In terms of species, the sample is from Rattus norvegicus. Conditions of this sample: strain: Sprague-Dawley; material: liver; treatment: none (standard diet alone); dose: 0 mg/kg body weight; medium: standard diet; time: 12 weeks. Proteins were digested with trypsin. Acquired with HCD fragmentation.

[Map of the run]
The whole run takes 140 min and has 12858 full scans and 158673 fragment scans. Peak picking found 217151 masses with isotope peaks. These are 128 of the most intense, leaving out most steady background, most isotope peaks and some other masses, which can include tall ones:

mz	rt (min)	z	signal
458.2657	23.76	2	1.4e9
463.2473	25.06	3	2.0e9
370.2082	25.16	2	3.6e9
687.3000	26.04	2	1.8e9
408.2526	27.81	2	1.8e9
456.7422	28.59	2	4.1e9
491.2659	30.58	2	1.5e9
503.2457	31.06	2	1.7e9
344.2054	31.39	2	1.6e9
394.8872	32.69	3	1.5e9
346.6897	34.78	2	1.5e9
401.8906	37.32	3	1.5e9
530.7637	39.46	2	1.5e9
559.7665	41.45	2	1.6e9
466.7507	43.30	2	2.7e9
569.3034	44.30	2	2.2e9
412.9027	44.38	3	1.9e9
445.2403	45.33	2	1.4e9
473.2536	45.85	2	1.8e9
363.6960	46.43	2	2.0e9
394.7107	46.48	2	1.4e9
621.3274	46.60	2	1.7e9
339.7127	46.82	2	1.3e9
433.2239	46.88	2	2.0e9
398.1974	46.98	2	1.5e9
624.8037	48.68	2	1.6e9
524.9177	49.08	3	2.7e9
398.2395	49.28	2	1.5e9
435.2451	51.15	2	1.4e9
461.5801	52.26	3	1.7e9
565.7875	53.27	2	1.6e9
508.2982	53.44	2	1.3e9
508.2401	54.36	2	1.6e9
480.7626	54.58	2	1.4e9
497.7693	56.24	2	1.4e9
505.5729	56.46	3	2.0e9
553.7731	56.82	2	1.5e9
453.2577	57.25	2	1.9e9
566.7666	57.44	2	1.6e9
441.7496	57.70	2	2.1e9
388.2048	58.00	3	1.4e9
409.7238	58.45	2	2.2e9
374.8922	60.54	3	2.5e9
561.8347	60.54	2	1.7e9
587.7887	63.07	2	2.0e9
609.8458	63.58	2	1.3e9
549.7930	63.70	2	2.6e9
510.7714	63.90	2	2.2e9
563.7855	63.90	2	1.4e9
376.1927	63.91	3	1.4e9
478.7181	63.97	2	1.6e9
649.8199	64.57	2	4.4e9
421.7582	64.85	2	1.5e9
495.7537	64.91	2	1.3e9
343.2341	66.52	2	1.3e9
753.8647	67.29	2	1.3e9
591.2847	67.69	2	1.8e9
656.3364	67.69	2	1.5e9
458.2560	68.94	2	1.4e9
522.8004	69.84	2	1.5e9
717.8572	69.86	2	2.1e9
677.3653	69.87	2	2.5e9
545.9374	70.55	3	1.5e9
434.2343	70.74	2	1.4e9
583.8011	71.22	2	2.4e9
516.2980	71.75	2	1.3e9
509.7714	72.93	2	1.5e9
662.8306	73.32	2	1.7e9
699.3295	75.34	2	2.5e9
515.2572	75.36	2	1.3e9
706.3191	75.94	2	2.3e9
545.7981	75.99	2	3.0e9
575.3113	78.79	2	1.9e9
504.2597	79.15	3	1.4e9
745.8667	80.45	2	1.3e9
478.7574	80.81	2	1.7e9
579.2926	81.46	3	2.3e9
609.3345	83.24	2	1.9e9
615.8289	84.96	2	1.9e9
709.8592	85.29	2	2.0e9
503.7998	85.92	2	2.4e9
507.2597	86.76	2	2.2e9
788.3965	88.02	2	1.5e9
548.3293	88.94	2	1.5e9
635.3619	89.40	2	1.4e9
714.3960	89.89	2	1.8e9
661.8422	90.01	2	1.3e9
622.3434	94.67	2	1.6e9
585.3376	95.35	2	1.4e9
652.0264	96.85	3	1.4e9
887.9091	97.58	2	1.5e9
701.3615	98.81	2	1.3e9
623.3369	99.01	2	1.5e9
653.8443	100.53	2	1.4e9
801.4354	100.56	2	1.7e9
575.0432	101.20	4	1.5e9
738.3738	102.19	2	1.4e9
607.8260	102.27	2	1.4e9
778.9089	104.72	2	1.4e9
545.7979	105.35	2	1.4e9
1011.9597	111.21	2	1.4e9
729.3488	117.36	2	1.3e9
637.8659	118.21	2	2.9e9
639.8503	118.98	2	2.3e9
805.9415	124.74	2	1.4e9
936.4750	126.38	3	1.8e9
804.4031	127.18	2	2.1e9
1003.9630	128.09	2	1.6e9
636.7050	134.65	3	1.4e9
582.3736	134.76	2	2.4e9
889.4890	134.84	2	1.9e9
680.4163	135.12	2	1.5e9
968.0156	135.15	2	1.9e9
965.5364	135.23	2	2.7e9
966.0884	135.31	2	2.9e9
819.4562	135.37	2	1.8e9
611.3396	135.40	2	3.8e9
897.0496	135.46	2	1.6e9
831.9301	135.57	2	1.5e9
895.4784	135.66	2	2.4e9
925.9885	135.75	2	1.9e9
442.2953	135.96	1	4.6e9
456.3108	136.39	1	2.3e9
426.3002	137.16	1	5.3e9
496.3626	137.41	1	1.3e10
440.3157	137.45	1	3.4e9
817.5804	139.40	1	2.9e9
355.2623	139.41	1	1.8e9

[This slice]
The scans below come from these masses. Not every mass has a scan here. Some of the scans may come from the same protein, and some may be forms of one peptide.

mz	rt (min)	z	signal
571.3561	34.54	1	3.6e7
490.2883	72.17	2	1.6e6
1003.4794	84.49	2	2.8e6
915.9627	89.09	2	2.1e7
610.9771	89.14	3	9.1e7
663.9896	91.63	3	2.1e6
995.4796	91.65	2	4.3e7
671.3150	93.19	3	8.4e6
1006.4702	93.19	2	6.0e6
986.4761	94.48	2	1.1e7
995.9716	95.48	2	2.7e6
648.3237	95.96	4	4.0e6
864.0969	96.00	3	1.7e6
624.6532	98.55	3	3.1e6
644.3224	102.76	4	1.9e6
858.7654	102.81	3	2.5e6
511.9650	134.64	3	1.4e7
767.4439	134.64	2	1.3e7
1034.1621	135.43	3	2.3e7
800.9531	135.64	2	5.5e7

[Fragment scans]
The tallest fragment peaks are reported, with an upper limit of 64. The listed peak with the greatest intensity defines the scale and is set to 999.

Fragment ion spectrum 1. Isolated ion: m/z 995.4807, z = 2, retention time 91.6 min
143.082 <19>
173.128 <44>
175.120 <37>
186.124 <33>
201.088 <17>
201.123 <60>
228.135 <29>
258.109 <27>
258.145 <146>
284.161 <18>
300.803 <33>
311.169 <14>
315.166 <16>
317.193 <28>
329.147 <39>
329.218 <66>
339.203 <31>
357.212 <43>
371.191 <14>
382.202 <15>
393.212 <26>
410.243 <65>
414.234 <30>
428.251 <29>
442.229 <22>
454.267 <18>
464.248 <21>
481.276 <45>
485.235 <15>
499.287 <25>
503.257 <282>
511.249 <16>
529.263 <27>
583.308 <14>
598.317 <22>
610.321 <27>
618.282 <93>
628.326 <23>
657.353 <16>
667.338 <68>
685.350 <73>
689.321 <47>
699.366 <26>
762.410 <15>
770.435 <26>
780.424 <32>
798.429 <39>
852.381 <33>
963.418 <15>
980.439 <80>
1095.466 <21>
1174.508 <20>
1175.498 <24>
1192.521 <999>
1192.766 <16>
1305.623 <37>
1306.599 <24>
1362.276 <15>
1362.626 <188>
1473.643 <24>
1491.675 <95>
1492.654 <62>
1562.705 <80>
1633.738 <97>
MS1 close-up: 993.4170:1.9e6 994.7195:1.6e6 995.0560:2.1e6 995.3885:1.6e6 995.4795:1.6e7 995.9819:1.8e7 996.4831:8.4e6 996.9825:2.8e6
What it could be: {"SLGVAAEGIPDQYADGEAAR": 0.99}
Fragment annotation:
143.082 <19> "internal AA"
173.128 <44> "a2+"
175.120 <37> "y1+"
186.124 <33> "?"
201.088 <17> "internal AE"
201.123 <60> "b2+"
228.135 <29> "internal GVA"
258.109 <27> "internal AEG"
258.145 <146> "b3+"
284.161 <18> "?"
300.803 <33> "?"
311.169 <14> "?"
315.166 <16> "?"
317.193 <28> "y3+"
329.147 <39> "internal AAEG"
329.218 <66> "a4+"
339.203 <31> "b4-H2O+"
357.212 <43> "b4+"
371.191 <14> "internal VAAE"
382.202 <15> "?"
393.212 <26> "?"
410.243 <65> "b5-H2O+"
414.234 <30> "?"
428.251 <29> "b5+"
442.229 <22> "?"
454.267 <18> "?"
464.248 <21> "?"
481.276 <45> "b6-H2O+"
485.235 <15> "?"
499.287 <25> "b6+"
503.257 <282> "y5+"
511.249 <16> "?"
529.263 <27> "?"
583.308 <14> "?"
598.317 <22> "?"
610.321 <27> "b7-H2O+"
618.282 <93> "y6+"
628.326 <23> "b7+"
657.353 <16> "a8+"
667.338 <68> "b8-H2O+"
685.350 <73> "b8+"
689.321 <47> "y7+"
699.366 <26> "?"
762.410 <15> "?"
770.435 <26> "a9+"
780.424 <32> "b9-H2O+"
798.429 <39> "b9+"
852.381 <33> "y8+"
963.418 <15> "y9-NH3+"
980.439 <80> "y9+"
1095.466 <21> "y10+"
1174.508 <20> "y11-H2O+"
1175.498 <24> "y11-NH3+"
1192.521 <999> "y11+"
1192.766 <16> "?"
1305.623 <37> "?"
1306.599 <24> "?"
1362.276 <15> "?"
1362.626 <188> "y13+"
1473.643 <24> "y14-H2O+"
1491.675 <95> "y14+"
1492.654 <62> "?"
1562.705 <80> "y15+"
1633.738 <97> "y16+"

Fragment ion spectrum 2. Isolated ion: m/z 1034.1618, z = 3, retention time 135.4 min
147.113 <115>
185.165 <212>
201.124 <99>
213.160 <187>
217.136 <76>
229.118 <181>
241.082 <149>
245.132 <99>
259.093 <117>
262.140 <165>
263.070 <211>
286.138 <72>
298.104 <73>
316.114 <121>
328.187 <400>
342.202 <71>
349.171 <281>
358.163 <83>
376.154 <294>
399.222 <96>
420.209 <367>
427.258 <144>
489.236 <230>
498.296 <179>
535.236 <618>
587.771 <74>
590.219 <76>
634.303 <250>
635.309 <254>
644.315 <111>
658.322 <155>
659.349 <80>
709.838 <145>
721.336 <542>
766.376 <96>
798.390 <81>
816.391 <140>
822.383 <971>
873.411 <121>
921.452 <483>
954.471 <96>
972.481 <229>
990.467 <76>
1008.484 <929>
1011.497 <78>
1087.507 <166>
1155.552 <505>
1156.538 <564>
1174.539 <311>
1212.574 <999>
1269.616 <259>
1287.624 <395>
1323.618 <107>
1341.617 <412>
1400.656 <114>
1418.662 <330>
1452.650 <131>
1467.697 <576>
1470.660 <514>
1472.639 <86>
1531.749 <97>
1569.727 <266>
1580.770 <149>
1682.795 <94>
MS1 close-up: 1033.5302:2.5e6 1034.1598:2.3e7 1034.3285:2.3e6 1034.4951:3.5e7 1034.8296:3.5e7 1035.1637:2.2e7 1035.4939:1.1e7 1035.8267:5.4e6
What it could be: {"VLDVAC[+57.0215]GTGVDSIMLVEEGFSVTSVDASDK": 0.99}
Fragment annotation:
147.113 <115> "y1+"
185.165 <212> "a2+"
201.124 <99> "internal SI"
213.160 <187> "b2+"
217.136 <76> "internal IM-CO"
229.118 <181> "internal LD"
241.082 <149> "internal EE-H2O"
245.132 <99> "internal IM"
259.093 <117> "internal EE"
262.140 <165> "y2+"
263.070 <211> "?"
286.138 <72> "internal DVA"
298.104 <73> "internal EEG-H2O"
316.114 <121> "internal EEG"
328.187 <400> "b3+"
342.202 <71> "internal LVE"
349.171 <281> "y3+"
358.163 <83> "internal VEE"
376.154 <294> "?"
399.222 <96> "internal LDVA"
420.209 <367> "y4+"
427.258 <144> "b4+"
489.236 <230> "?"
498.296 <179> "b5+"
535.236 <618> "y5+"
587.771 <74> "?"
590.219 <76> "?"
634.303 <250> "y6+"
635.309 <254> "?"
644.315 <111> "?"
658.322 <155> "b6+"
659.349 <80> "?"
709.838 <145> "?"
721.336 <542> "y7+"
766.376 <96> "?"
798.390 <81> "?"
816.391 <140> "b8+"
822.383 <971> "y8+"
873.411 <121> "b9+"
921.452 <483> "y9+"
954.471 <96> "b10-H2O+"
972.481 <229> "b10+"
990.467 <76> "y10-H2O+"
1008.484 <929> "y10+"
1011.497 <78> "?"
1087.507 <166> "b11+"
1155.552 <505> "y11+"
1156.538 <564> "b12-H2O+"
1174.539 <311> "b12+"
1212.574 <999> "y12+"
1269.616 <259> "b13-H2O+"
1287.624 <395> "b13+"
1323.618 <107> "?"
1341.617 <412> "y13+"
1400.656 <114> "b14-H2O+"
1418.662 <330> "b14+"
1452.650 <131> "y14-H2O+"
1467.697 <576> "?"
1470.660 <514> "y14+"
1472.639 <86> "?"
1531.749 <97> "b15+"
1569.727 <266> "y15+"
1580.770 <149> "?"
1682.795 <94> "?"

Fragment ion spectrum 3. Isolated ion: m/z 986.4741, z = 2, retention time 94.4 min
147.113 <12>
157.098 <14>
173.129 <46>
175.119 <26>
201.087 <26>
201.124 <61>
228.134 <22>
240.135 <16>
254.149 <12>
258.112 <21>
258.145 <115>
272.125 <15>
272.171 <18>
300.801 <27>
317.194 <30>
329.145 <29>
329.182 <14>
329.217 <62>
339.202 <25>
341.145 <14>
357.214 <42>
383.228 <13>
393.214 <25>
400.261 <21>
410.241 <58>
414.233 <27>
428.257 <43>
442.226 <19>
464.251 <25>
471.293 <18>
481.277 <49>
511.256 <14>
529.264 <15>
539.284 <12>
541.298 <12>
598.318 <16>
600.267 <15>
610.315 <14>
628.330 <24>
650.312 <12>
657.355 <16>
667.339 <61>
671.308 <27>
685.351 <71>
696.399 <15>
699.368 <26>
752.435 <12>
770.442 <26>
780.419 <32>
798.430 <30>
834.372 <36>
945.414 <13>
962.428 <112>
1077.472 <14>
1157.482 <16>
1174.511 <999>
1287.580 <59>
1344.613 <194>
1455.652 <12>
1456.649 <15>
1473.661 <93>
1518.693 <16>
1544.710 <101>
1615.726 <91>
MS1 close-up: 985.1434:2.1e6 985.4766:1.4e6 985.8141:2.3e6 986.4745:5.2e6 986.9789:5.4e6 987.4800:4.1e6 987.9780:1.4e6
Against scan 1, the neutral mass is about 18.01 Da lighter. Recurring here: that scan's b3+, b4+, b5+, b7+, b8+, b9+, y1+ and y3+. Shifted by that mass: scan 1's y6+ to 600.267, y7+ to 671.308, y8+ to 834.372, y9+ to 962.428, y10+ to 1077.472.
What it could be: {"SLGVAAEGIPDQYAD[-18.0106]GEAAR": 0.70, "SLGVAAEGIPDQYADGE[-18.0106]AAR": 0.15}
Fragment annotation for the first candidate:
147.113 <12> "?"
157.098 <14> "internal GV"
173.129 <46> "a2+"
175.119 <26> "y1+"
201.087 <26> "internal AE"
201.124 <61> "b2+"
228.134 <22> "internal GVA"
240.135 <16> "b3-H2O+"
254.149 <12> "?"
258.112 <21> "?"
258.145 <115> "b3+"
272.125 <15> "internal AAE"
272.171 <18> "?"
300.801 <27> "?"
317.194 <30> "y3+"
329.145 <29> "internal AAEG"
329.182 <14> "?"
329.217 <62> "a4+"
339.202 <25> "b4-H2O+"
341.145 <14> "internal PDQ"
357.214 <42> "b4+"
383.228 <13> "?"
393.214 <25> "?"
400.261 <21> "?"
410.241 <58> "b5-H2O+"
414.233 <27> "?"
428.257 <43> "b5+"
442.226 <19> "?"
464.251 <25> "?"
471.293 <18> "?"
481.277 <49> "b6-H2O+"
511.256 <14> "?"
529.264 <15> "?"
539.284 <12> "?"
541.298 <12> "?"
598.318 <16> "?"
600.267 <15> "y6+"
610.315 <14> "b7-H2O+"
628.330 <24> "b7+"
650.312 <12> "?"
657.355 <16> "a8+"
667.339 <61> "b8-H2O+"
671.308 <27> "y7+"
685.351 <71> "b8+"
696.399 <15> "?"
699.368 <26> "?"
752.435 <12> "?"
770.442 <26> "a9+"
780.419 <32> "b9-H2O+"
798.430 <30> "b9+"
834.372 <36> "y8+"
945.414 <13> "y9-NH3+"
962.428 <112> "y9+"
1077.472 <14> "y10+"
1157.482 <16> "y11-NH3+"
1174.511 <999> "y11+"
1287.580 <59> "y12+"
1344.613 <194> "y13+"
1455.652 <12> "y14-H2O+"
1456.649 <15> "y14-NH3+"
1473.661 <93> "y14+"
1518.693 <16> "?"
1544.710 <101> "y15+"
1615.726 <91> "y16+"

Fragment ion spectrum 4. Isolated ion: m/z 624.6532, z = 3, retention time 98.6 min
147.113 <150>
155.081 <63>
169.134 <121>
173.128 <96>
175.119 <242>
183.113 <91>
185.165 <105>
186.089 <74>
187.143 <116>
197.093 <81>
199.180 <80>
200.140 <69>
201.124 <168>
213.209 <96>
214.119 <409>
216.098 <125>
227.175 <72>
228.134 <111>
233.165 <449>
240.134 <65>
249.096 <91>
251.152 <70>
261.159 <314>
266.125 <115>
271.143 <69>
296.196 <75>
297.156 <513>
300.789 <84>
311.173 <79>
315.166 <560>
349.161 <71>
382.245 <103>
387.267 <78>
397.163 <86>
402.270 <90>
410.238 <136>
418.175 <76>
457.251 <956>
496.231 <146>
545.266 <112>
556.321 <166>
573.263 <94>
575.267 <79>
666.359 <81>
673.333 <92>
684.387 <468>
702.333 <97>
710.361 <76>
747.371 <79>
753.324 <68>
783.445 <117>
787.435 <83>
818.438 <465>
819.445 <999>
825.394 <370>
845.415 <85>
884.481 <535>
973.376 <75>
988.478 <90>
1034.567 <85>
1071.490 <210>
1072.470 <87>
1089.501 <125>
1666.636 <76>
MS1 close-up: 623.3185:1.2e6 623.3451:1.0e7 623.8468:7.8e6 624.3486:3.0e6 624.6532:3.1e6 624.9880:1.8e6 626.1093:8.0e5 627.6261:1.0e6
What it could be: {"AH[+57.0215]MVTLDYTVQVPGAGR": 0.70, "[+57.0215]-AHMVTLDYTVQVPGAGR": 0.05}
Fragment annotation for the first candidate:
147.113 <150> "?"
155.081 <63> "?"
169.134 <121> "?"
173.128 <96> "?"
175.119 <242> "y1+"
183.113 <91> "?"
185.165 <105> "?"
186.089 <74> "internal GAG"
187.143 <116> "?"
197.093 <81> "?"
199.180 <80> "?"
200.140 <69> "?"
201.124 <168> "?"
213.209 <96> "?"
214.119 <409> "?"
216.098 <125> "?"
227.175 <72> "?"
228.134 <111> "?"
233.165 <449> "?"
240.134 <65> "?"
249.096 <91> "?"
251.152 <70> "?"
261.159 <314> "?"
266.125 <115> "b2+"
271.143 <69> "?"
296.196 <75> "?"
297.156 <513> "?"
300.789 <84> "?"
311.173 <79> "?"
315.166 <560> "?"
349.161 <71> "?"
382.245 <103> "?"
387.267 <78> "?"
397.163 <86> "b3+"
402.270 <90> "?"
410.238 <136> "?"
418.175 <76> "?"
457.251 <956> "y5+"
496.231 <146> "b4+"
545.266 <112> "b9++"
556.321 <166> "y6+"
573.263 <94> "?"
575.267 <79> "?"
666.359 <81> "?"
673.333 <92> "?"
684.387 <468> "y7+"
702.333 <97> "?"
710.361 <76> "b6+"
747.371 <79> "?"
753.324 <68> "?"
783.445 <117> "y8+"
787.435 <83> "?"
818.438 <465> "?"
819.445 <999> "?"
825.394 <370> "b7+"
845.415 <85> "?"
884.481 <535> "y9+"
973.376 <75> "?"
988.478 <90> "?"
1034.567 <85> "?"
1071.490 <210> "b9-H2O+"
1072.470 <87> "?"
1089.501 <125> "b9+"
1666.636 <76> "?"

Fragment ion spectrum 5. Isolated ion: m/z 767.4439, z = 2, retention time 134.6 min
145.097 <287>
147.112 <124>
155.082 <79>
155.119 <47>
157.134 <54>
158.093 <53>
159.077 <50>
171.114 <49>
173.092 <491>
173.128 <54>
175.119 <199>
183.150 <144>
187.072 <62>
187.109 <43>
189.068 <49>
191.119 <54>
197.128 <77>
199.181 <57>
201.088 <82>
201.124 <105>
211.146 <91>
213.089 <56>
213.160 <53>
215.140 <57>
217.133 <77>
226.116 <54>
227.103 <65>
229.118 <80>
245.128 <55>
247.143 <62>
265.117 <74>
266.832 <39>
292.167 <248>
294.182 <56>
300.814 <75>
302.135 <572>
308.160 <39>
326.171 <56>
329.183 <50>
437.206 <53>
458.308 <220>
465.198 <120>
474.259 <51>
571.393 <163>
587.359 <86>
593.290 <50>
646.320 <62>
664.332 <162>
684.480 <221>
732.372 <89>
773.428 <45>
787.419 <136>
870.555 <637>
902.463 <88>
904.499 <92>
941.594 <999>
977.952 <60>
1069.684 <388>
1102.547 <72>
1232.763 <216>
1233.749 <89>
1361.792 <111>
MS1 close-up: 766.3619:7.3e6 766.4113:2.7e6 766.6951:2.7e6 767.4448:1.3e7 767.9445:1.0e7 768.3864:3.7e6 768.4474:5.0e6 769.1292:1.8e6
What it could be: {"TAEYKAWLLGLLR": 0.99}
Fragment annotation:
145.097 <287> "a2+"
147.112 <124> "?"
155.082 <79> "b2-H2O+"
155.119 <47> "?"
157.134 <54> "?"
158.093 <53> "y1-NH3+"
159.077 <50> "?"
171.114 <49> "internal LG"
173.092 <491> "b2+"
173.128 <54> "?"
175.119 <199> "y1+"
183.150 <144> "?"
187.072 <62> "?"
187.109 <43> "?"
189.068 <49> "?"
191.119 <54> "?"
197.128 <77> "?"
199.181 <57> "?"
201.088 <82> "internal AE"
201.124 <105> "?"
211.146 <91> "?"
213.089 <56> "?"
213.160 <53> "?"
215.140 <57> "?"
217.133 <77> "?"
226.116 <54> "?"
227.103 <65> "?"
229.118 <80> "?"
245.128 <55> "?"
247.143 <62> "?"
265.117 <74> "?"
266.832 <39> "?"
292.167 <248> "internal YK"
294.182 <56> "?"
300.814 <75> "?"
302.135 <572> "b3+"
308.160 <39> "?"
326.171 <56> "?"
329.183 <50> "?"
437.206 <53> "a4+"
458.308 <220> "y4+"
465.198 <120> "b4+"
474.259 <51> "?"
571.393 <163> "y5+"
587.359 <86> "?"
593.290 <50> "b5+"
646.320 <62> "b6-H2O+"
664.332 <162> "b6+"
684.480 <221> "y6+"
732.372 <89> "?"
773.428 <45> "?"
787.419 <136> "?"
870.555 <637> "y7+"
902.463 <88> "?"
904.499 <92> "?"
941.594 <999> "y8+"
977.952 <60> "?"
1069.684 <388> "y9+"
1102.547 <72> "?"
1232.763 <216> "?"
1233.749 <89> "?"
1361.792 <111> "y11+"

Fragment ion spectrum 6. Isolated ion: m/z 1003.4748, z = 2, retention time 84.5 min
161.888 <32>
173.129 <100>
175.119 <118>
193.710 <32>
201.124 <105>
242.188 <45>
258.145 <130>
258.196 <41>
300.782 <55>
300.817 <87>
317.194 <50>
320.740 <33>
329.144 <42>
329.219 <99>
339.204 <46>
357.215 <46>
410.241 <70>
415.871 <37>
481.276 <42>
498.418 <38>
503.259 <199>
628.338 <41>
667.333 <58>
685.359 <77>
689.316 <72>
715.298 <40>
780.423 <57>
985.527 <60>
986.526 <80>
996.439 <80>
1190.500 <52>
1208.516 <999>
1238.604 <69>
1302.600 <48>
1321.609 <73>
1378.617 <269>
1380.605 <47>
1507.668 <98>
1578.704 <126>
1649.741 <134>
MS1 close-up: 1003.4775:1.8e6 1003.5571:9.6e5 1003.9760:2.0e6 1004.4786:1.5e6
What it could be: {"SLGVAAEGIP[+15.9949]DQYADGEAAR": 0.30}
Fragment annotation:
161.888 <32> "?"
173.129 <100> "a2+"
175.119 <118> "y1+"
193.710 <32> "?"
201.124 <105> "b2+"
242.188 <45> "?"
258.145 <130> "b3+"
258.196 <41> "?"
300.782 <55> "?"
300.817 <87> "?"
317.194 <50> "y3+"
320.740 <33> "?"
329.144 <42> "internal AAEG"
329.219 <99> "a4+"
339.204 <46> "b4-H2O+"
357.215 <46> "b4+"
410.241 <70> "b5-H2O+"
415.871 <37> "?"
481.276 <42> "b6-H2O+"
498.418 <38> "?"
503.259 <199> "y5+"
628.338 <41> "b7+"
667.333 <58> "b8-H2O+"
685.359 <77> "b8+"
689.316 <72> "y7+"
715.298 <40> "?"
780.423 <57> "b9-H2O+"
985.527 <60> "?"
986.526 <80> "?"
996.439 <80> "?"
1190.500 <52> "y11-H2O+"
1208.516 <999> "y11+"
1238.604 <69> "?"
1302.600 <48> "?"
1321.609 <73> "y12+"
1378.617 <269> "y13+"
1380.605 <47> "?"
1507.668 <98> "y14+"
1578.704 <126> "y15+"
1649.741 <134> "y16+"

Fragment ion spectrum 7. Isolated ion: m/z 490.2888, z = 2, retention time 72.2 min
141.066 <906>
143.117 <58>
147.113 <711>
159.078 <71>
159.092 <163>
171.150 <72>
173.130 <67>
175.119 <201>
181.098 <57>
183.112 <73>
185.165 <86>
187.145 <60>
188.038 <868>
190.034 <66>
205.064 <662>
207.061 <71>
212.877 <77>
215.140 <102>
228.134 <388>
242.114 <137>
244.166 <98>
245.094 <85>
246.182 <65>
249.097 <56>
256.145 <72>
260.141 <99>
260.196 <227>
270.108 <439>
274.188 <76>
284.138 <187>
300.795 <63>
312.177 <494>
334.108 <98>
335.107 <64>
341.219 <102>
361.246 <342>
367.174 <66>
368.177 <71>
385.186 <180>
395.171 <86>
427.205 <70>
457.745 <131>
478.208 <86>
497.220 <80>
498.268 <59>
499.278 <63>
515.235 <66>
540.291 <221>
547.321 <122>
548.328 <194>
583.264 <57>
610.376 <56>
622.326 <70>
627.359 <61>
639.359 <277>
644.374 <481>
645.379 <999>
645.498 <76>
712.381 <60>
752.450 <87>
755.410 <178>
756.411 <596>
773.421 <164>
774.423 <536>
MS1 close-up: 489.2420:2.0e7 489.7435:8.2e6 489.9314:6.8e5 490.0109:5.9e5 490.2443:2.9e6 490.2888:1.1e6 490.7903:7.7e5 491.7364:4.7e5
What it could be: {"GGLLVIDHR": 0.99}
Fragment annotation:
141.066 <906> "?"
143.117 <58> "?"
147.113 <711> "?"
159.078 <71> "?"
159.092 <163> "?"
171.150 <72> "?"
173.130 <67> "?"
175.119 <201> "y1+"
181.098 <57> "?"
183.112 <73> "?"
185.165 <86> "?"
187.145 <60> "?"
188.038 <868> "?"
190.034 <66> "?"
205.064 <662> "?"
207.061 <71> "?"
212.877 <77> "?"
215.140 <102> "?"
228.134 <388> "b3+"
242.114 <137> "?"
244.166 <98> "?"
245.094 <85> "?"
246.182 <65> "?"
249.097 <56> "?"
256.145 <72> "?"
260.141 <99> "?"
260.196 <227> "?"
270.108 <439> "?"
274.188 <76> "?"
284.138 <187> "?"
300.795 <63> "?"
312.177 <494> "y2+"
334.108 <98> "?"
335.107 <64> "?"
341.219 <102> "b4+"
361.246 <342> "?"
367.174 <66> "?"
368.177 <71> "?"
385.186 <180> "?"
395.171 <86> "?"
427.205 <70> "y3+"
457.745 <131> "?"
478.208 <86> "?"
497.220 <80> "?"
498.268 <59> "?"
499.278 <63> "?"
515.235 <66> "?"
540.291 <221> "y4+"
547.321 <122> "?"
548.328 <194> "?"
583.264 <57> "?"
610.376 <56> "?"
622.326 <70> "y5-NH3+"
627.359 <61> "?"
639.359 <277> "y5+"
644.374 <481> "?"
645.379 <999> "?"
645.498 <76> "?"
712.381 <60> "?"
752.450 <87> "y6+"
755.410 <178> "?"
756.411 <596> "?"
773.421 <164> "?"
774.423 <536> "?"

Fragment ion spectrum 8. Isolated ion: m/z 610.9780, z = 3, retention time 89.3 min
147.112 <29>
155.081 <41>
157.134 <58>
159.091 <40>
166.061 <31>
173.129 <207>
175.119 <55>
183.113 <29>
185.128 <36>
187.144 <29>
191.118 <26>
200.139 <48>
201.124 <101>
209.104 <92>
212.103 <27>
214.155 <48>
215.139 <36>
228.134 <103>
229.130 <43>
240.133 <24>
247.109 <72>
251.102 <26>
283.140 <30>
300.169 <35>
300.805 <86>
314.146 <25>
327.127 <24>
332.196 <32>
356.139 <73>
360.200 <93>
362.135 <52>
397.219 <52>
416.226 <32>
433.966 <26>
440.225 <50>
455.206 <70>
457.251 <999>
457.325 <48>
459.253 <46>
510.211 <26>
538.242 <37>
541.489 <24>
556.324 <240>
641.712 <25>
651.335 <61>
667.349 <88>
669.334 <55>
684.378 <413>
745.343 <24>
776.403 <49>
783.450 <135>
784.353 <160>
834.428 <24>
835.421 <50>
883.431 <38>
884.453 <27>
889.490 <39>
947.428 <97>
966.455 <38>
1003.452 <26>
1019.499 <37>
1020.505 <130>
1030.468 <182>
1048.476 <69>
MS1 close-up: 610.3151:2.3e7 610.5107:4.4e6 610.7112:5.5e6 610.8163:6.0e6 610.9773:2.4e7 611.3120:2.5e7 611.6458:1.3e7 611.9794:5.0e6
What it could be: {"AHM[+15.9949]VTLDYTVQVPGAGR": 0.99}
Fragment annotation:
147.112 <29> "?"
155.081 <41> "internal PG"
157.134 <58> "?"
159.091 <40> "?"
166.061 <31> "?"
173.129 <207> "internal VT-CO"
175.119 <55> "y1+"
183.113 <29> "internal VT-H2O"
185.128 <36> "?"
187.144 <29> "internal TL-CO"
191.118 <26> "?"
200.139 <48> "internal VQ-CO"
201.124 <101> "internal VT"
209.104 <92> "b2+"
212.103 <27> "?"
214.155 <48> "?"
215.139 <36> "internal TL"
228.134 <103> "internal VQ"
229.130 <43> "y5++"
240.133 <24> "?"
247.109 <72> "internal M[+15.9949]V"
251.102 <26> "?"
283.140 <30> "internal PGAG"
300.169 <35> "?"
300.805 <86> "?"
314.146 <25> "?"
327.127 <24> "?"
332.196 <32> "?"
356.139 <73> "b3+"
360.200 <93> "y4+"
362.135 <52> "?"
397.219 <52> "?"
416.226 <32> "?"
433.966 <26> "?"
440.225 <50> "y5-NH3+"
455.206 <70> "b4+"
457.251 <999> "y5+"
457.325 <48> "?"
459.253 <46> "?"
510.211 <26> "?"
538.242 <37> "b5-H2O+"
541.489 <24> "?"
556.324 <240> "y6+"
641.712 <25> "?"
651.335 <61> "b6-H2O+"
667.349 <88> "y7-NH3+"
669.334 <55> "b6+"
684.378 <413> "y7+"
745.343 <24> "?"
776.403 <49> "?"
783.450 <135> "y8+"
784.353 <160> "?"
834.428 <24> "?"
835.421 <50> "?"
883.431 <38> "b8-CH4SO+"
884.453 <27> "?"
889.490 <39> "?"
947.428 <97> "b8+"
966.455 <38> "?"
1003.452 <26> "?"
1019.499 <37> "?"
1020.505 <130> "?"
1030.468 <182> "b9-H2O+"
1048.476 <69> "b9+"

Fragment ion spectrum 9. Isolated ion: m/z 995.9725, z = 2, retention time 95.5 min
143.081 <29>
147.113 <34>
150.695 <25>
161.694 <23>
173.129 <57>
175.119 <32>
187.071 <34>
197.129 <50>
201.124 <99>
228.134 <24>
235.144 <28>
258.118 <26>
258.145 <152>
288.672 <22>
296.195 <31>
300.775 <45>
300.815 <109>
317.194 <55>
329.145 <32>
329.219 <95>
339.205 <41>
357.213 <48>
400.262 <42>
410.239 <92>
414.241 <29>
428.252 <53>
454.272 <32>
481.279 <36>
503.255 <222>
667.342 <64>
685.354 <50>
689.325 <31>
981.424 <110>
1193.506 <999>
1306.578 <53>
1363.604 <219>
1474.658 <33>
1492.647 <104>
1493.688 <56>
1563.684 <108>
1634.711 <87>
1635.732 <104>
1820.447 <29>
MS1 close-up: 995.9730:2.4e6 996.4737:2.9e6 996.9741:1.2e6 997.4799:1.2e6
Against scan 1, the neutral mass is about 0.98 Da heavier. The peaks in common include scan 1's b3+, b4+, b5+, b8+, y1+, y3+, y5+ and y7+. Shifted by that mass: scan 1's y9+ to 981.424, y11+ to 1193.506, y13+ to 1363.604, y14+ to 1492.647, y15+ to 1563.684.
What it could be: {"SLGVAAEGIPDQ[+0.9840]YADGEAAR": 0.95}
Fragment annotation:
143.081 <29> "internal AA"
147.113 <34> "?"
150.695 <25> "?"
161.694 <23> "?"
173.129 <57> "a2+"
175.119 <32> "y1+"
187.071 <34> "internal EG"
197.129 <50> "?"
201.124 <99> "b2+"
228.134 <24> "internal GVA"
235.144 <28> "?"
258.118 <26> "?"
258.145 <152> "b3+"
288.672 <22> "?"
296.195 <31> "?"
300.775 <45> "?"
300.815 <109> "?"
317.194 <55> "y3+"
329.145 <32> "internal AAEG"
329.219 <95> "a4+"
339.205 <41> "b4-H2O+"
357.213 <48> "b4+"
400.262 <42> "?"
410.239 <92> "b5-H2O+"
414.241 <29> "?"
428.252 <53> "b5+"
454.272 <32> "?"
481.279 <36> "b6-H2O+"
503.255 <222> "y5+"
667.342 <64> "b8-H2O+"
685.354 <50> "b8+"
689.325 <31> "y7+"
981.424 <110> "y9+"
1193.506 <999> "y11+"
1306.578 <53> "y12+"
1363.604 <219> "y13+"
1474.658 <33> "y14-H2O+"
1492.647 <104> "y14+"
1493.688 <56> "?"
1563.684 <108> "y15+"
1634.711 <87> "y16+"
1635.732 <104> "?"
1820.447 <29> "?"

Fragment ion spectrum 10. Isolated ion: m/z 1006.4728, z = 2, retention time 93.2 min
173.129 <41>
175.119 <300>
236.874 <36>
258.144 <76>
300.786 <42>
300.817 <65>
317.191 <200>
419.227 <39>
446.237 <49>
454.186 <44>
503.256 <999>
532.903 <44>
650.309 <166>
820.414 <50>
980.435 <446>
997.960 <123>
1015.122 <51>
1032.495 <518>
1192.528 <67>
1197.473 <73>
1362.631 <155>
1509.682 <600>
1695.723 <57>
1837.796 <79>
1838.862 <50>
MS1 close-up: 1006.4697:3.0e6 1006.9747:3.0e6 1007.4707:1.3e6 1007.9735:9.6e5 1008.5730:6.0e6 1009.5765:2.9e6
What it could be: {"SLGVAAEGIPDQYADGEAAR with a sodium ion in place of a proton (+21.982 Da) (unlocalised)": 0.40}
Fragment annotation:
173.129 <41> "a2+"
175.119 <300> "y1+"
236.874 <36> "?"
258.144 <76> "b3+"
300.786 <42> "?"
300.817 <65> "?"
317.191 <200> "y3+"
419.227 <39> "?"
446.237 <49> "y4+"
454.186 <44> "?"
503.256 <999> "y5+"
532.903 <44> "?"
650.309 <166> "b7+"
820.414 <50> "b9+"
980.435 <446> "y9+"
997.960 <123> "precursor-NH3++"
1015.122 <51> "?"
1032.495 <518> "b11+"
1192.528 <67> "y11+"
1197.473 <73> "?"
1362.631 <155> "y13+"
1509.682 <600> "b15+"
1695.723 <57> "b17+"
1837.796 <79> "b19+"
1838.862 <50> "?"

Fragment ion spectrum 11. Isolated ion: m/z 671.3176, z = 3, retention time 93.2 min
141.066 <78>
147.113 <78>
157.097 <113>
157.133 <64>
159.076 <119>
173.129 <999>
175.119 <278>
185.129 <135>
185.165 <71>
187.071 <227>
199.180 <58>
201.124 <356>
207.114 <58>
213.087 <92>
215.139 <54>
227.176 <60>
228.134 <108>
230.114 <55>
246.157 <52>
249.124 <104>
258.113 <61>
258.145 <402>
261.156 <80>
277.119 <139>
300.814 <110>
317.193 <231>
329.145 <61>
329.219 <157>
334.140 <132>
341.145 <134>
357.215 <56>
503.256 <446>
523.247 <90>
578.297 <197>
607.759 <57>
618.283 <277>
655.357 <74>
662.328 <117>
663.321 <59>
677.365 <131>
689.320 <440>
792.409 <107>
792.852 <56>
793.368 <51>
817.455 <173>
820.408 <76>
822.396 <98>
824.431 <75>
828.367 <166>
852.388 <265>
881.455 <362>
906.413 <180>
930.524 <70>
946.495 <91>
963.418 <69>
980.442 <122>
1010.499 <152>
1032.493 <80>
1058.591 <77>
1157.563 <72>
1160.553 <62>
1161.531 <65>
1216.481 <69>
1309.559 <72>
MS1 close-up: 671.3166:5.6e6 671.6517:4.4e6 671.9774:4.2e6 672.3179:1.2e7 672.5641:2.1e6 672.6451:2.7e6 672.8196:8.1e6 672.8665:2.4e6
Relative to scan 1, this peptide measures about 21.98 Da heavier. Recurring here: scan 1's b4+, y1+, y3+, y5+, y6+, y7+, y8+ and y9+.
What it could be: {"SLGVAAEGIPDQYADGEAAR with a sodium ion in place of a proton (+21.982 Da) (unlocalised)": 0.90}
Fragment annotation:
141.066 <78> "?"
147.113 <78> "?"
157.097 <113> "internal GV"
157.133 <64> "?"
159.076 <119> "internal EG-CO"
173.129 <999> "a2+"
175.119 <278> "y1+"
185.129 <135> "?"
185.165 <71> "?"
187.071 <227> "internal EG"
199.180 <58> "?"
201.124 <356> "b2+"
207.114 <58> "?"
213.087 <92> "?"
215.139 <54> "?"
227.176 <60> "?"
228.134 <108> "internal GVA"
230.114 <55> "?"
246.157 <52> "y2+"
249.124 <104> "?"
258.113 <61> "?"
258.145 <402> "b3+"
261.156 <80> "?"
277.119 <139> "?"
300.814 <110> "?"
317.193 <231> "y3+"
329.145 <61> "internal AAEG"
329.219 <157> "a4+"
334.140 <132> "?"
341.145 <134> "?"
357.215 <56> "b4+"
503.256 <446> "y5+"
523.247 <90> "?"
578.297 <197> "?"
607.759 <57> "y11++"
618.283 <277> "y6+"
655.357 <74> "?"
662.328 <117> "?"
663.321 <59> "?"
677.365 <131> "?"
689.320 <440> "y7+"
792.409 <107> "?"
792.852 <56> "y15++"
793.368 <51> "?"
817.455 <173> "?"
820.408 <76> "?"
822.396 <98> "?"
824.431 <75> "?"
828.367 <166> "y16++"
852.388 <265> "y8+"
881.455 <362> "?"
906.413 <180> "y18++"
930.524 <70> "?"
946.495 <91> "?"
963.418 <69> "y9-NH3+"
980.442 <122> "y9+"
1010.499 <152> "?"
1032.493 <80> "b11+"
1058.591 <77> "?"
1157.563 <72> "?"
1160.553 <62> "b12+"
1161.531 <65> "?"
1216.481 <69> "?"
1309.559 <72> "?"

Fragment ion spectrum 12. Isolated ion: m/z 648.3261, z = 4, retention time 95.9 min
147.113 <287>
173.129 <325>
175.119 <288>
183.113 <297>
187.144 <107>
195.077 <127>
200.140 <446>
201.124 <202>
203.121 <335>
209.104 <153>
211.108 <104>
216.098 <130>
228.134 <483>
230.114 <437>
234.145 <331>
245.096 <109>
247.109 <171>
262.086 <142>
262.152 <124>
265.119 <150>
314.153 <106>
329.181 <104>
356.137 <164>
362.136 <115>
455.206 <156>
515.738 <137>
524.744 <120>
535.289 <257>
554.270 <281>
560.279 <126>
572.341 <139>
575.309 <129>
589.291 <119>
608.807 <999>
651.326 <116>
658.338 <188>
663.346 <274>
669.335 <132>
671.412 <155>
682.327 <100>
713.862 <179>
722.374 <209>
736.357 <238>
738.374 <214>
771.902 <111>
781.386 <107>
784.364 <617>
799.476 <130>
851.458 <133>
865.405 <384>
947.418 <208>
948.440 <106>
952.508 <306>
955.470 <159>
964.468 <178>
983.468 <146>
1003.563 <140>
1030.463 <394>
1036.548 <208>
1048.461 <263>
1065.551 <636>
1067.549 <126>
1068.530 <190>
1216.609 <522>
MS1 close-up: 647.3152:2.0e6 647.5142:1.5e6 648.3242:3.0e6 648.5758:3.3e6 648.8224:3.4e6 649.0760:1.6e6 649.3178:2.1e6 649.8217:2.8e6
Relative to scan 8, this peptide measures about 759.36 Da heavier. Shared peaks include that scan's b2+, b3+, b4+, b6+, b8+ and b9+. Moved by the same mass, divided by the ion's charge: scan 8's y5+ to 1216.609 (y13+ here), y5++ to 608.807 (y13++ here).
What it could be: {"AHM[+15.9949]VTLDYTVQVPGAGRDGAPGFSK": 0.99}
Fragment annotation:
147.113 <287> "y1+"
173.129 <325> "internal VT-CO"
175.119 <288> "?"
183.113 <297> "internal VT-H2O"
187.144 <107> "?"
195.077 <127> "?"
200.140 <446> "internal VQ-CO"
201.124 <202> "internal VT"
203.121 <335> "?"
209.104 <153> "b2+"
211.108 <104> "y4-NH3++"
216.098 <130> "?"
228.134 <483> "internal VQ"
230.114 <437> "?"
234.145 <331> "y2+"
245.096 <109> "?"
247.109 <171> "internal M[+15.9949]V"
262.086 <142> "?"
262.152 <124> "?"
265.119 <150> "internal YT"
314.153 <106> "?"
329.181 <104> "internal TVQ"
356.137 <164> "b3+"
362.136 <115> "?"
455.206 <156> "b4+"
515.738 <137> "b9-H2O++"
524.744 <120> "b9++"
535.289 <257> "y5+"
554.270 <281> "internal PGAGRD"
560.279 <126> "y12++"
572.341 <139> "?"
575.309 <129> "?"
589.291 <119> "y6-NH3+"
608.807 <999> "y13++"
651.326 <116> "b6-H2O+"
658.338 <188> "y14++"
663.346 <274> "y7+"
669.335 <132> "b6+"
671.412 <155> "?"
682.327 <100> "?"
713.862 <179> "y15-NH3++"
722.374 <209> "y15++"
736.357 <238> "b13++"
738.374 <214> "?"
771.902 <111> "y16++"
781.386 <107> "?"
784.364 <617> "b7+"
799.476 <130> "?"
851.458 <133> "?"
865.405 <384> "?"
947.418 <208> "b8+"
948.440 <106> "?"
952.508 <306> "?"
955.470 <159> "b18-H2O++"
964.468 <178> "b18++"
983.468 <146> "?"
1003.563 <140> "?"
1030.463 <394> "b9-H2O+"
1036.548 <208> "?"
1048.461 <263> "b9+"
1065.551 <636> "?"
1067.549 <126> "?"
1068.530 <190> "y21++"
1216.609 <522> "y13+"

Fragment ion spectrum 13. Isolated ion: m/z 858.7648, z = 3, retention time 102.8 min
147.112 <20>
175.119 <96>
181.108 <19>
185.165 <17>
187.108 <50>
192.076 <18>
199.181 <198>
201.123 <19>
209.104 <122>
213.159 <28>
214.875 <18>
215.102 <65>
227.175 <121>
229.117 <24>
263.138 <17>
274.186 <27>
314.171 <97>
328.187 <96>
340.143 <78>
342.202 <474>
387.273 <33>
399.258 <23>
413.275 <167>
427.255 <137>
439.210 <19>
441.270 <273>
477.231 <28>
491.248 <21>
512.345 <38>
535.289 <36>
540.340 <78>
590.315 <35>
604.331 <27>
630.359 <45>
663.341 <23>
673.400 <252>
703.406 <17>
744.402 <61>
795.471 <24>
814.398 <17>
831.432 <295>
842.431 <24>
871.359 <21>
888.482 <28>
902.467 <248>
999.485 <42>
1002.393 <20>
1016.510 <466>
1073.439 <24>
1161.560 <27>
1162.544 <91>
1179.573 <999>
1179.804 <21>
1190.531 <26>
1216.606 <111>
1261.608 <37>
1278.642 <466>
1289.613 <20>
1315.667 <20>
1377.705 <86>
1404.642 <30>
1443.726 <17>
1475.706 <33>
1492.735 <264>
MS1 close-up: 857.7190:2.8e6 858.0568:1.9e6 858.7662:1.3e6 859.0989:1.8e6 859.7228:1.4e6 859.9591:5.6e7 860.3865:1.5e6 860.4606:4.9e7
Against scan 12, this peptide measures about 16.00 Da lighter. Recurring here: that scan's b2+, y1+, y5+, y7+ and y13+. Moved by the same mass: that scan's b3+ to 340.143, b4+ to 439.210.
What it could be: {"AHMVTLDYTVQVPGAGRDGAPGFSK": 0.90}
Fragment annotation:
147.112 <20> "y1+"
175.119 <96> "?"
181.108 <19> "a2+"
185.165 <17> "?"
187.108 <50> "?"
192.076 <18> "?"
199.181 <198> "?"
201.123 <19> "?"
209.104 <122> "b2+"
213.159 <28> "?"
214.875 <18> "?"
215.102 <65> "?"
227.175 <121> "?"
229.117 <24> "?"
263.138 <17> "?"
274.186 <27> "?"
314.171 <97> "?"
328.187 <96> "?"
340.143 <78> "b3+"
342.202 <474> "?"
387.273 <33> "?"
399.258 <23> "?"
413.275 <167> "?"
427.255 <137> "?"
439.210 <19> "b4+"
441.270 <273> "?"
477.231 <28> "?"
491.248 <21> "?"
512.345 <38> "?"
535.289 <36> "y5+"
540.340 <78> "?"
590.315 <35> "?"
604.331 <27> "?"
630.359 <45> "?"
663.341 <23> "y7+"
673.400 <252> "?"
703.406 <17> "?"
744.402 <61> "?"
795.471 <24> "?"
814.398 <17> "?"
831.432 <295> "?"
842.431 <24> "?"
871.359 <21> "?"
888.482 <28> "?"
902.467 <248> "?"
999.485 <42> "?"
1002.393 <20> "?"
1016.510 <466> "?"
1073.439 <24> "?"
1161.560 <27> "?"
1162.544 <91> "b23-NH3++"
1179.573 <999> "?"
1179.804 <21> "?"
1190.531 <26> "?"
1216.606 <111> "y13+"
1261.608 <37> "?"
1278.642 <466> "?"
1289.613 <20> "?"
1315.667 <20> "y14+"
1377.705 <86> "?"
1404.642 <30> "?"
1443.726 <17> "y15+"
1475.706 <33> "?"
1492.735 <264> "?"
Probable second peptide in the scan: VTYLVHDFEEGGGVAMGM[+15.9949]YNQDK, 3+, precursor 859.39. Ions: b2+ at 201.123, y7+ at 871.359, y8+ at 1002.393, y9+ at 1073.439, b13+ at 1404.642

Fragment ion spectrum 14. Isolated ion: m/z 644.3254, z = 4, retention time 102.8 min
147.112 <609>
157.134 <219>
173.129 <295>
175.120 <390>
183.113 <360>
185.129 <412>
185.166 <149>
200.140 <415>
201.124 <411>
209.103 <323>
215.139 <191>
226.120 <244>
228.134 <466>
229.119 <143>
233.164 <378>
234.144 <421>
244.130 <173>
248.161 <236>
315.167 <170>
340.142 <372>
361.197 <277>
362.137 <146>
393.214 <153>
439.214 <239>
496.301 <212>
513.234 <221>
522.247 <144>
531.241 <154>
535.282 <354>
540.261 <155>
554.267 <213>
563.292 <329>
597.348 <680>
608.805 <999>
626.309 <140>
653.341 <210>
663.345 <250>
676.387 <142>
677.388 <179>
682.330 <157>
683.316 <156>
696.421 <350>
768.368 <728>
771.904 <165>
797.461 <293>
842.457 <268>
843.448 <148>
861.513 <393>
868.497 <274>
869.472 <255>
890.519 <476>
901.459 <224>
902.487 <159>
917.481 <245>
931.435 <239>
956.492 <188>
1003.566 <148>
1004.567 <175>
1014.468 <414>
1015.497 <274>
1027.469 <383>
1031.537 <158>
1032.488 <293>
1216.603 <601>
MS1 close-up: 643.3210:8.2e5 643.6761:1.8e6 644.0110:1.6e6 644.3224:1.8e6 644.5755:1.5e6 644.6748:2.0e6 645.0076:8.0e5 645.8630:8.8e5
The same neutral mass as scan 13, at another charge and at about the same time. Recurring here: that scan's b2+, b3+, b4+, y1+, y5+, y7+ and y13+.
What it could be: {"AHMVTLDYTVQVPGAGRDGAPGFSK": 0.99}
Fragment annotation:
147.112 <609> "y1+"
157.134 <219> "?"
173.129 <295> "?"
175.120 <390> "?"
183.113 <360> "?"
185.129 <412> "?"
185.166 <149> "?"
200.140 <415> "?"
201.124 <411> "?"
209.103 <323> "b2+"
215.139 <191> "?"
226.120 <244> "internal PGA"
228.134 <466> "?"
229.119 <143> "?"
233.164 <378> "?"
234.144 <421> "y2+"
244.130 <173> "?"
248.161 <236> "?"
315.167 <170> "?"
340.142 <372> "b3+"
361.197 <277> "?"
362.137 <146> "?"
393.214 <153> "?"
439.214 <239> "b4+"
496.301 <212> "?"
513.234 <221> "?"
522.247 <144> "b5-H2O+"
531.241 <154> "?"
535.282 <354> "y5+"
540.261 <155> "b5+"
554.267 <213> "internal PGAGRD"
563.292 <329> "?"
597.348 <680> "?"
608.805 <999> "y13++"
626.309 <140> "?"
653.341 <210> "b6+"
663.345 <250> "y7+"
676.387 <142> "?"
677.388 <179> "?"
682.330 <157> "?"
683.316 <156> "?"
696.421 <350> "?"
768.368 <728> "b7+"
771.904 <165> "y16++"
797.461 <293> "?"
842.457 <268> "?"
843.448 <148> "?"
861.513 <393> "?"
868.497 <274> "?"
869.472 <255> "?"
890.519 <476> "?"
901.459 <224> "?"
902.487 <159> "?"
917.481 <245> "?"
931.435 <239> "b8+"
956.492 <188> "?"
1003.566 <148> "?"
1004.567 <175> "?"
1014.468 <414> "b9-H2O+"
1015.497 <274> "?"
1027.469 <383> "?"
1031.537 <158> "?"
1032.488 <293> "b9+"
1216.603 <601> "y13+"

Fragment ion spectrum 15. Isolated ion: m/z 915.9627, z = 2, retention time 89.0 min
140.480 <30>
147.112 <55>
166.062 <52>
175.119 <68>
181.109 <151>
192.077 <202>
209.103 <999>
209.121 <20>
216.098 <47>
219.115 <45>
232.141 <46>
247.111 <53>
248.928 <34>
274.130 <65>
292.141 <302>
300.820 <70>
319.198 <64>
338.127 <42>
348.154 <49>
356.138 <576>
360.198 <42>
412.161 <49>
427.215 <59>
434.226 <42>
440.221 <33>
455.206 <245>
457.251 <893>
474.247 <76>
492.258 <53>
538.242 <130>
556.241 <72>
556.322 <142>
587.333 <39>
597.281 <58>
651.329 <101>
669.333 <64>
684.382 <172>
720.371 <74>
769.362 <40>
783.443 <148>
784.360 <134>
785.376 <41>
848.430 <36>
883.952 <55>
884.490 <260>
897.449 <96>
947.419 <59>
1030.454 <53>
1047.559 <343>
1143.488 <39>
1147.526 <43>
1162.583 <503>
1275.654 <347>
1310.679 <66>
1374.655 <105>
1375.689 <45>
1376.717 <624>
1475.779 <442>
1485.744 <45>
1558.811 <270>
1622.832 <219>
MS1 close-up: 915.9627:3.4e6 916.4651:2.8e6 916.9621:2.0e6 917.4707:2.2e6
Same neutral mass as scan 8, in a different charge state and at about the same time. Shared peaks include that scan's b6+, b8+, y1+, y4+, y5+, y6+, y7+ and y8+.
What it could be: {"AHM[+15.9949]VTLDYTVQVPGAGR": 0.99}
Fragment annotation:
140.480 <30> "?"
147.112 <55> "?"
166.062 <52> "?"
175.119 <68> "y1+"
181.109 <151> "a2+"
192.077 <202> "?"
209.103 <999> "b2+"
209.121 <20> "?"
216.098 <47> "?"
219.115 <45> "internal M[+15.9949]V-CO"
232.141 <46> "y2+"
247.111 <53> "internal M[+15.9949]V"
248.928 <34> "?"
274.130 <65> "?"
292.141 <302> "b3-CH4SO+"
300.820 <70> "?"
319.198 <64> "?"
338.127 <42> "b3-H2O+"
348.154 <49> "?"
356.138 <576> "b3+"
360.198 <42> "y4+"
412.161 <49> "?"
427.215 <59> "a4+"
434.226 <42> "?"
440.221 <33> "y5-NH3+"
455.206 <245> "b4+"
457.251 <893> "y5+"
474.247 <76> "?"
492.258 <53> "b5-CH4SO+"
538.242 <130> "b5-H2O+"
556.241 <72> "?"
556.322 <142> "y6+"
587.333 <39> "?"
597.281 <58> "?"
651.329 <101> "b6-H2O+"
669.333 <64> "b6+"
684.382 <172> "y7+"
720.371 <74> "?"
769.362 <40> "?"
783.443 <148> "y8+"
784.360 <134> "b7+"
785.376 <41> "?"
848.430 <36> "?"
883.952 <55> "?"
884.490 <260> "y9+"
897.449 <96> "?"
947.419 <59> "b8+"
1030.454 <53> "b9-H2O+"
1047.559 <343> "y10+"
1143.488 <39> "?"
1147.526 <43> "b10+"
1162.583 <503> "y11+"
1275.654 <347> "y12+"
1310.679 <66> "b12-CH4SO+"
1374.655 <105> "b12+"
1375.689 <45> "?"
1376.717 <624> "y13+"
1475.779 <442> "y14+"
1485.744 <45> "?"
1558.811 <270> "y15-CH4SO+"
1622.832 <219> "y15+"

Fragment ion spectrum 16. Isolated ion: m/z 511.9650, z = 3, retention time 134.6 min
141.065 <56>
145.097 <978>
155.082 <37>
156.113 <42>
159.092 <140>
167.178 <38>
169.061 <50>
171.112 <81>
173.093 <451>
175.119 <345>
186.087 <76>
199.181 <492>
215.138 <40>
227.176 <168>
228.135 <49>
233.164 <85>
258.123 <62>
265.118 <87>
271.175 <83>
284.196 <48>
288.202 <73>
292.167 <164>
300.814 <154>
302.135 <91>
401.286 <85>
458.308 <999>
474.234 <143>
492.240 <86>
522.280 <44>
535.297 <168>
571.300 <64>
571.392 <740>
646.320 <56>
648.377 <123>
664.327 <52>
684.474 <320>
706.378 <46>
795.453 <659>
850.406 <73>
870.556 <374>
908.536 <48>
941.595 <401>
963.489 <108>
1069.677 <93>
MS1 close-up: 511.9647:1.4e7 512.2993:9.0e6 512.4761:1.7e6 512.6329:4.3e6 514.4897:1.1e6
The same neutral mass as scan 5, at another charge and at about the same time. Recurring here: scan 5's b6+, y1+, y4+, y5+, y6+, y7+, y8+ and y9+.
What it could be: {"TAEYKAWLLGLLR": 0.99}
Fragment annotation:
141.065 <56> "?"
145.097 <978> "a2+"
155.082 <37> "b2-H2O+"
156.113 <42> "?"
159.092 <140> "W immonium"
167.178 <38> "?"
169.061 <50> "?"
171.112 <81> "internal LG"
173.093 <451> "b2+"
175.119 <345> "y1+"
186.087 <76> "?"
199.181 <492> "internal LL-CO"
215.138 <40> "?"
227.176 <168> "internal LL"
228.135 <49> "?"
233.164 <85> "?"
258.123 <62> "internal AW"
265.118 <87> "?"
271.175 <83> "y2-NH3+"
284.196 <48> "internal LLG"
288.202 <73> "y2+"
292.167 <164> "internal YK"
300.814 <154> "?"
302.135 <91> "b3+"
401.286 <85> "y3+"
458.308 <999> "y4+"
474.234 <143> "?"
492.240 <86> "internal AEYK"
522.280 <44> "?"
535.297 <168> "?"
571.300 <64> "?"
571.392 <740> "y5+"
646.320 <56> "b6-H2O+"
648.377 <123> "?"
664.327 <52> "b6+"
684.474 <320> "y6+"
706.378 <46> "?"
795.453 <659> "?"
850.406 <73> "b7+"
870.556 <374> "y7+"
908.536 <48> "?"
941.595 <401> "y8+"
963.489 <108> "b8+"
1069.677 <93> "y9+"

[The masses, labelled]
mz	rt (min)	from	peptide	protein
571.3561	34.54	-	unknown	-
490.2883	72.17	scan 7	GGLLVIDHR	Gnmt
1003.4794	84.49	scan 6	SLGVAAEGIP[+15.9949]DQYADGEAAR (only a guess)	Gnmt, if the peptide is right
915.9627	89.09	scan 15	AHM[+15.9949]VTLDYTVQVPGAGR	Gnmt
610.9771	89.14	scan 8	AHM[+15.9949]VTLDYTVQVPGAGR	Gnmt
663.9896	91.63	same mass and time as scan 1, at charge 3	SLGVAAEGIPDQYADGEAAR	Gnmt
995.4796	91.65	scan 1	SLGVAAEGIPDQYADGEAAR	Gnmt
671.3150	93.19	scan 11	SLGVAAEGIPDQYADGEAAR plus a sodium ion in place of a proton (+21.982 Da), site not determined	Gnmt
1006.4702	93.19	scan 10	SLGVAAEGIPDQYADGEAAR + a sodium ion in place of a proton (+21.982 Da) (site open) (only a guess)	Gnmt, if the peptide is right
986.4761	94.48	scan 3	SLGVAAEGIPDQYAD[-18.0106]GEAAR (site uncertain)	Gnmt
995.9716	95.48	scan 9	SLGVAAEGIPDQ[+0.9840]YADGEAAR	Gnmt
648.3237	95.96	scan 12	AHM[+15.9949]VTLDYTVQVPGAGRDGAPGFSK	Gnmt
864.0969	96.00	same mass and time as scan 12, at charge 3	AHM[+15.9949]VTLDYTVQVPGAGRDGAPGFSK	Gnmt
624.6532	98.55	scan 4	AH[+57.0215]MVTLDYTVQVPGAGR (uncertain)	Gnmt, if the peptide is right
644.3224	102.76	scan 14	AHMVTLDYTVQVPGAGRDGAPGFSK	Gnmt
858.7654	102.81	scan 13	AHMVTLDYTVQVPGAGRDGAPGFSK	Gnmt
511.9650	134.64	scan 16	TAEYKAWLLGLLR	Gnmt
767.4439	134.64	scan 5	TAEYKAWLLGLLR	Gnmt
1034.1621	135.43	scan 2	VLDVAC[+57.0215]GTGVDSIMLVEEGFSVTSVDASDK	Gnmt
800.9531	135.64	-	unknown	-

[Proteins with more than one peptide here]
- Scans 1, 2, 3, 5, 7, 8, 9, 11, 12, 13, 14, 15 and 16: 6 peptides of Glycine N-methyltransferase (Gnmt, P13255). These scans cover residues 10-29, 42-54, 61-90, 168-176 and 214-238 of its 293 residues. Scans 4, 6 and 10 may belong here too.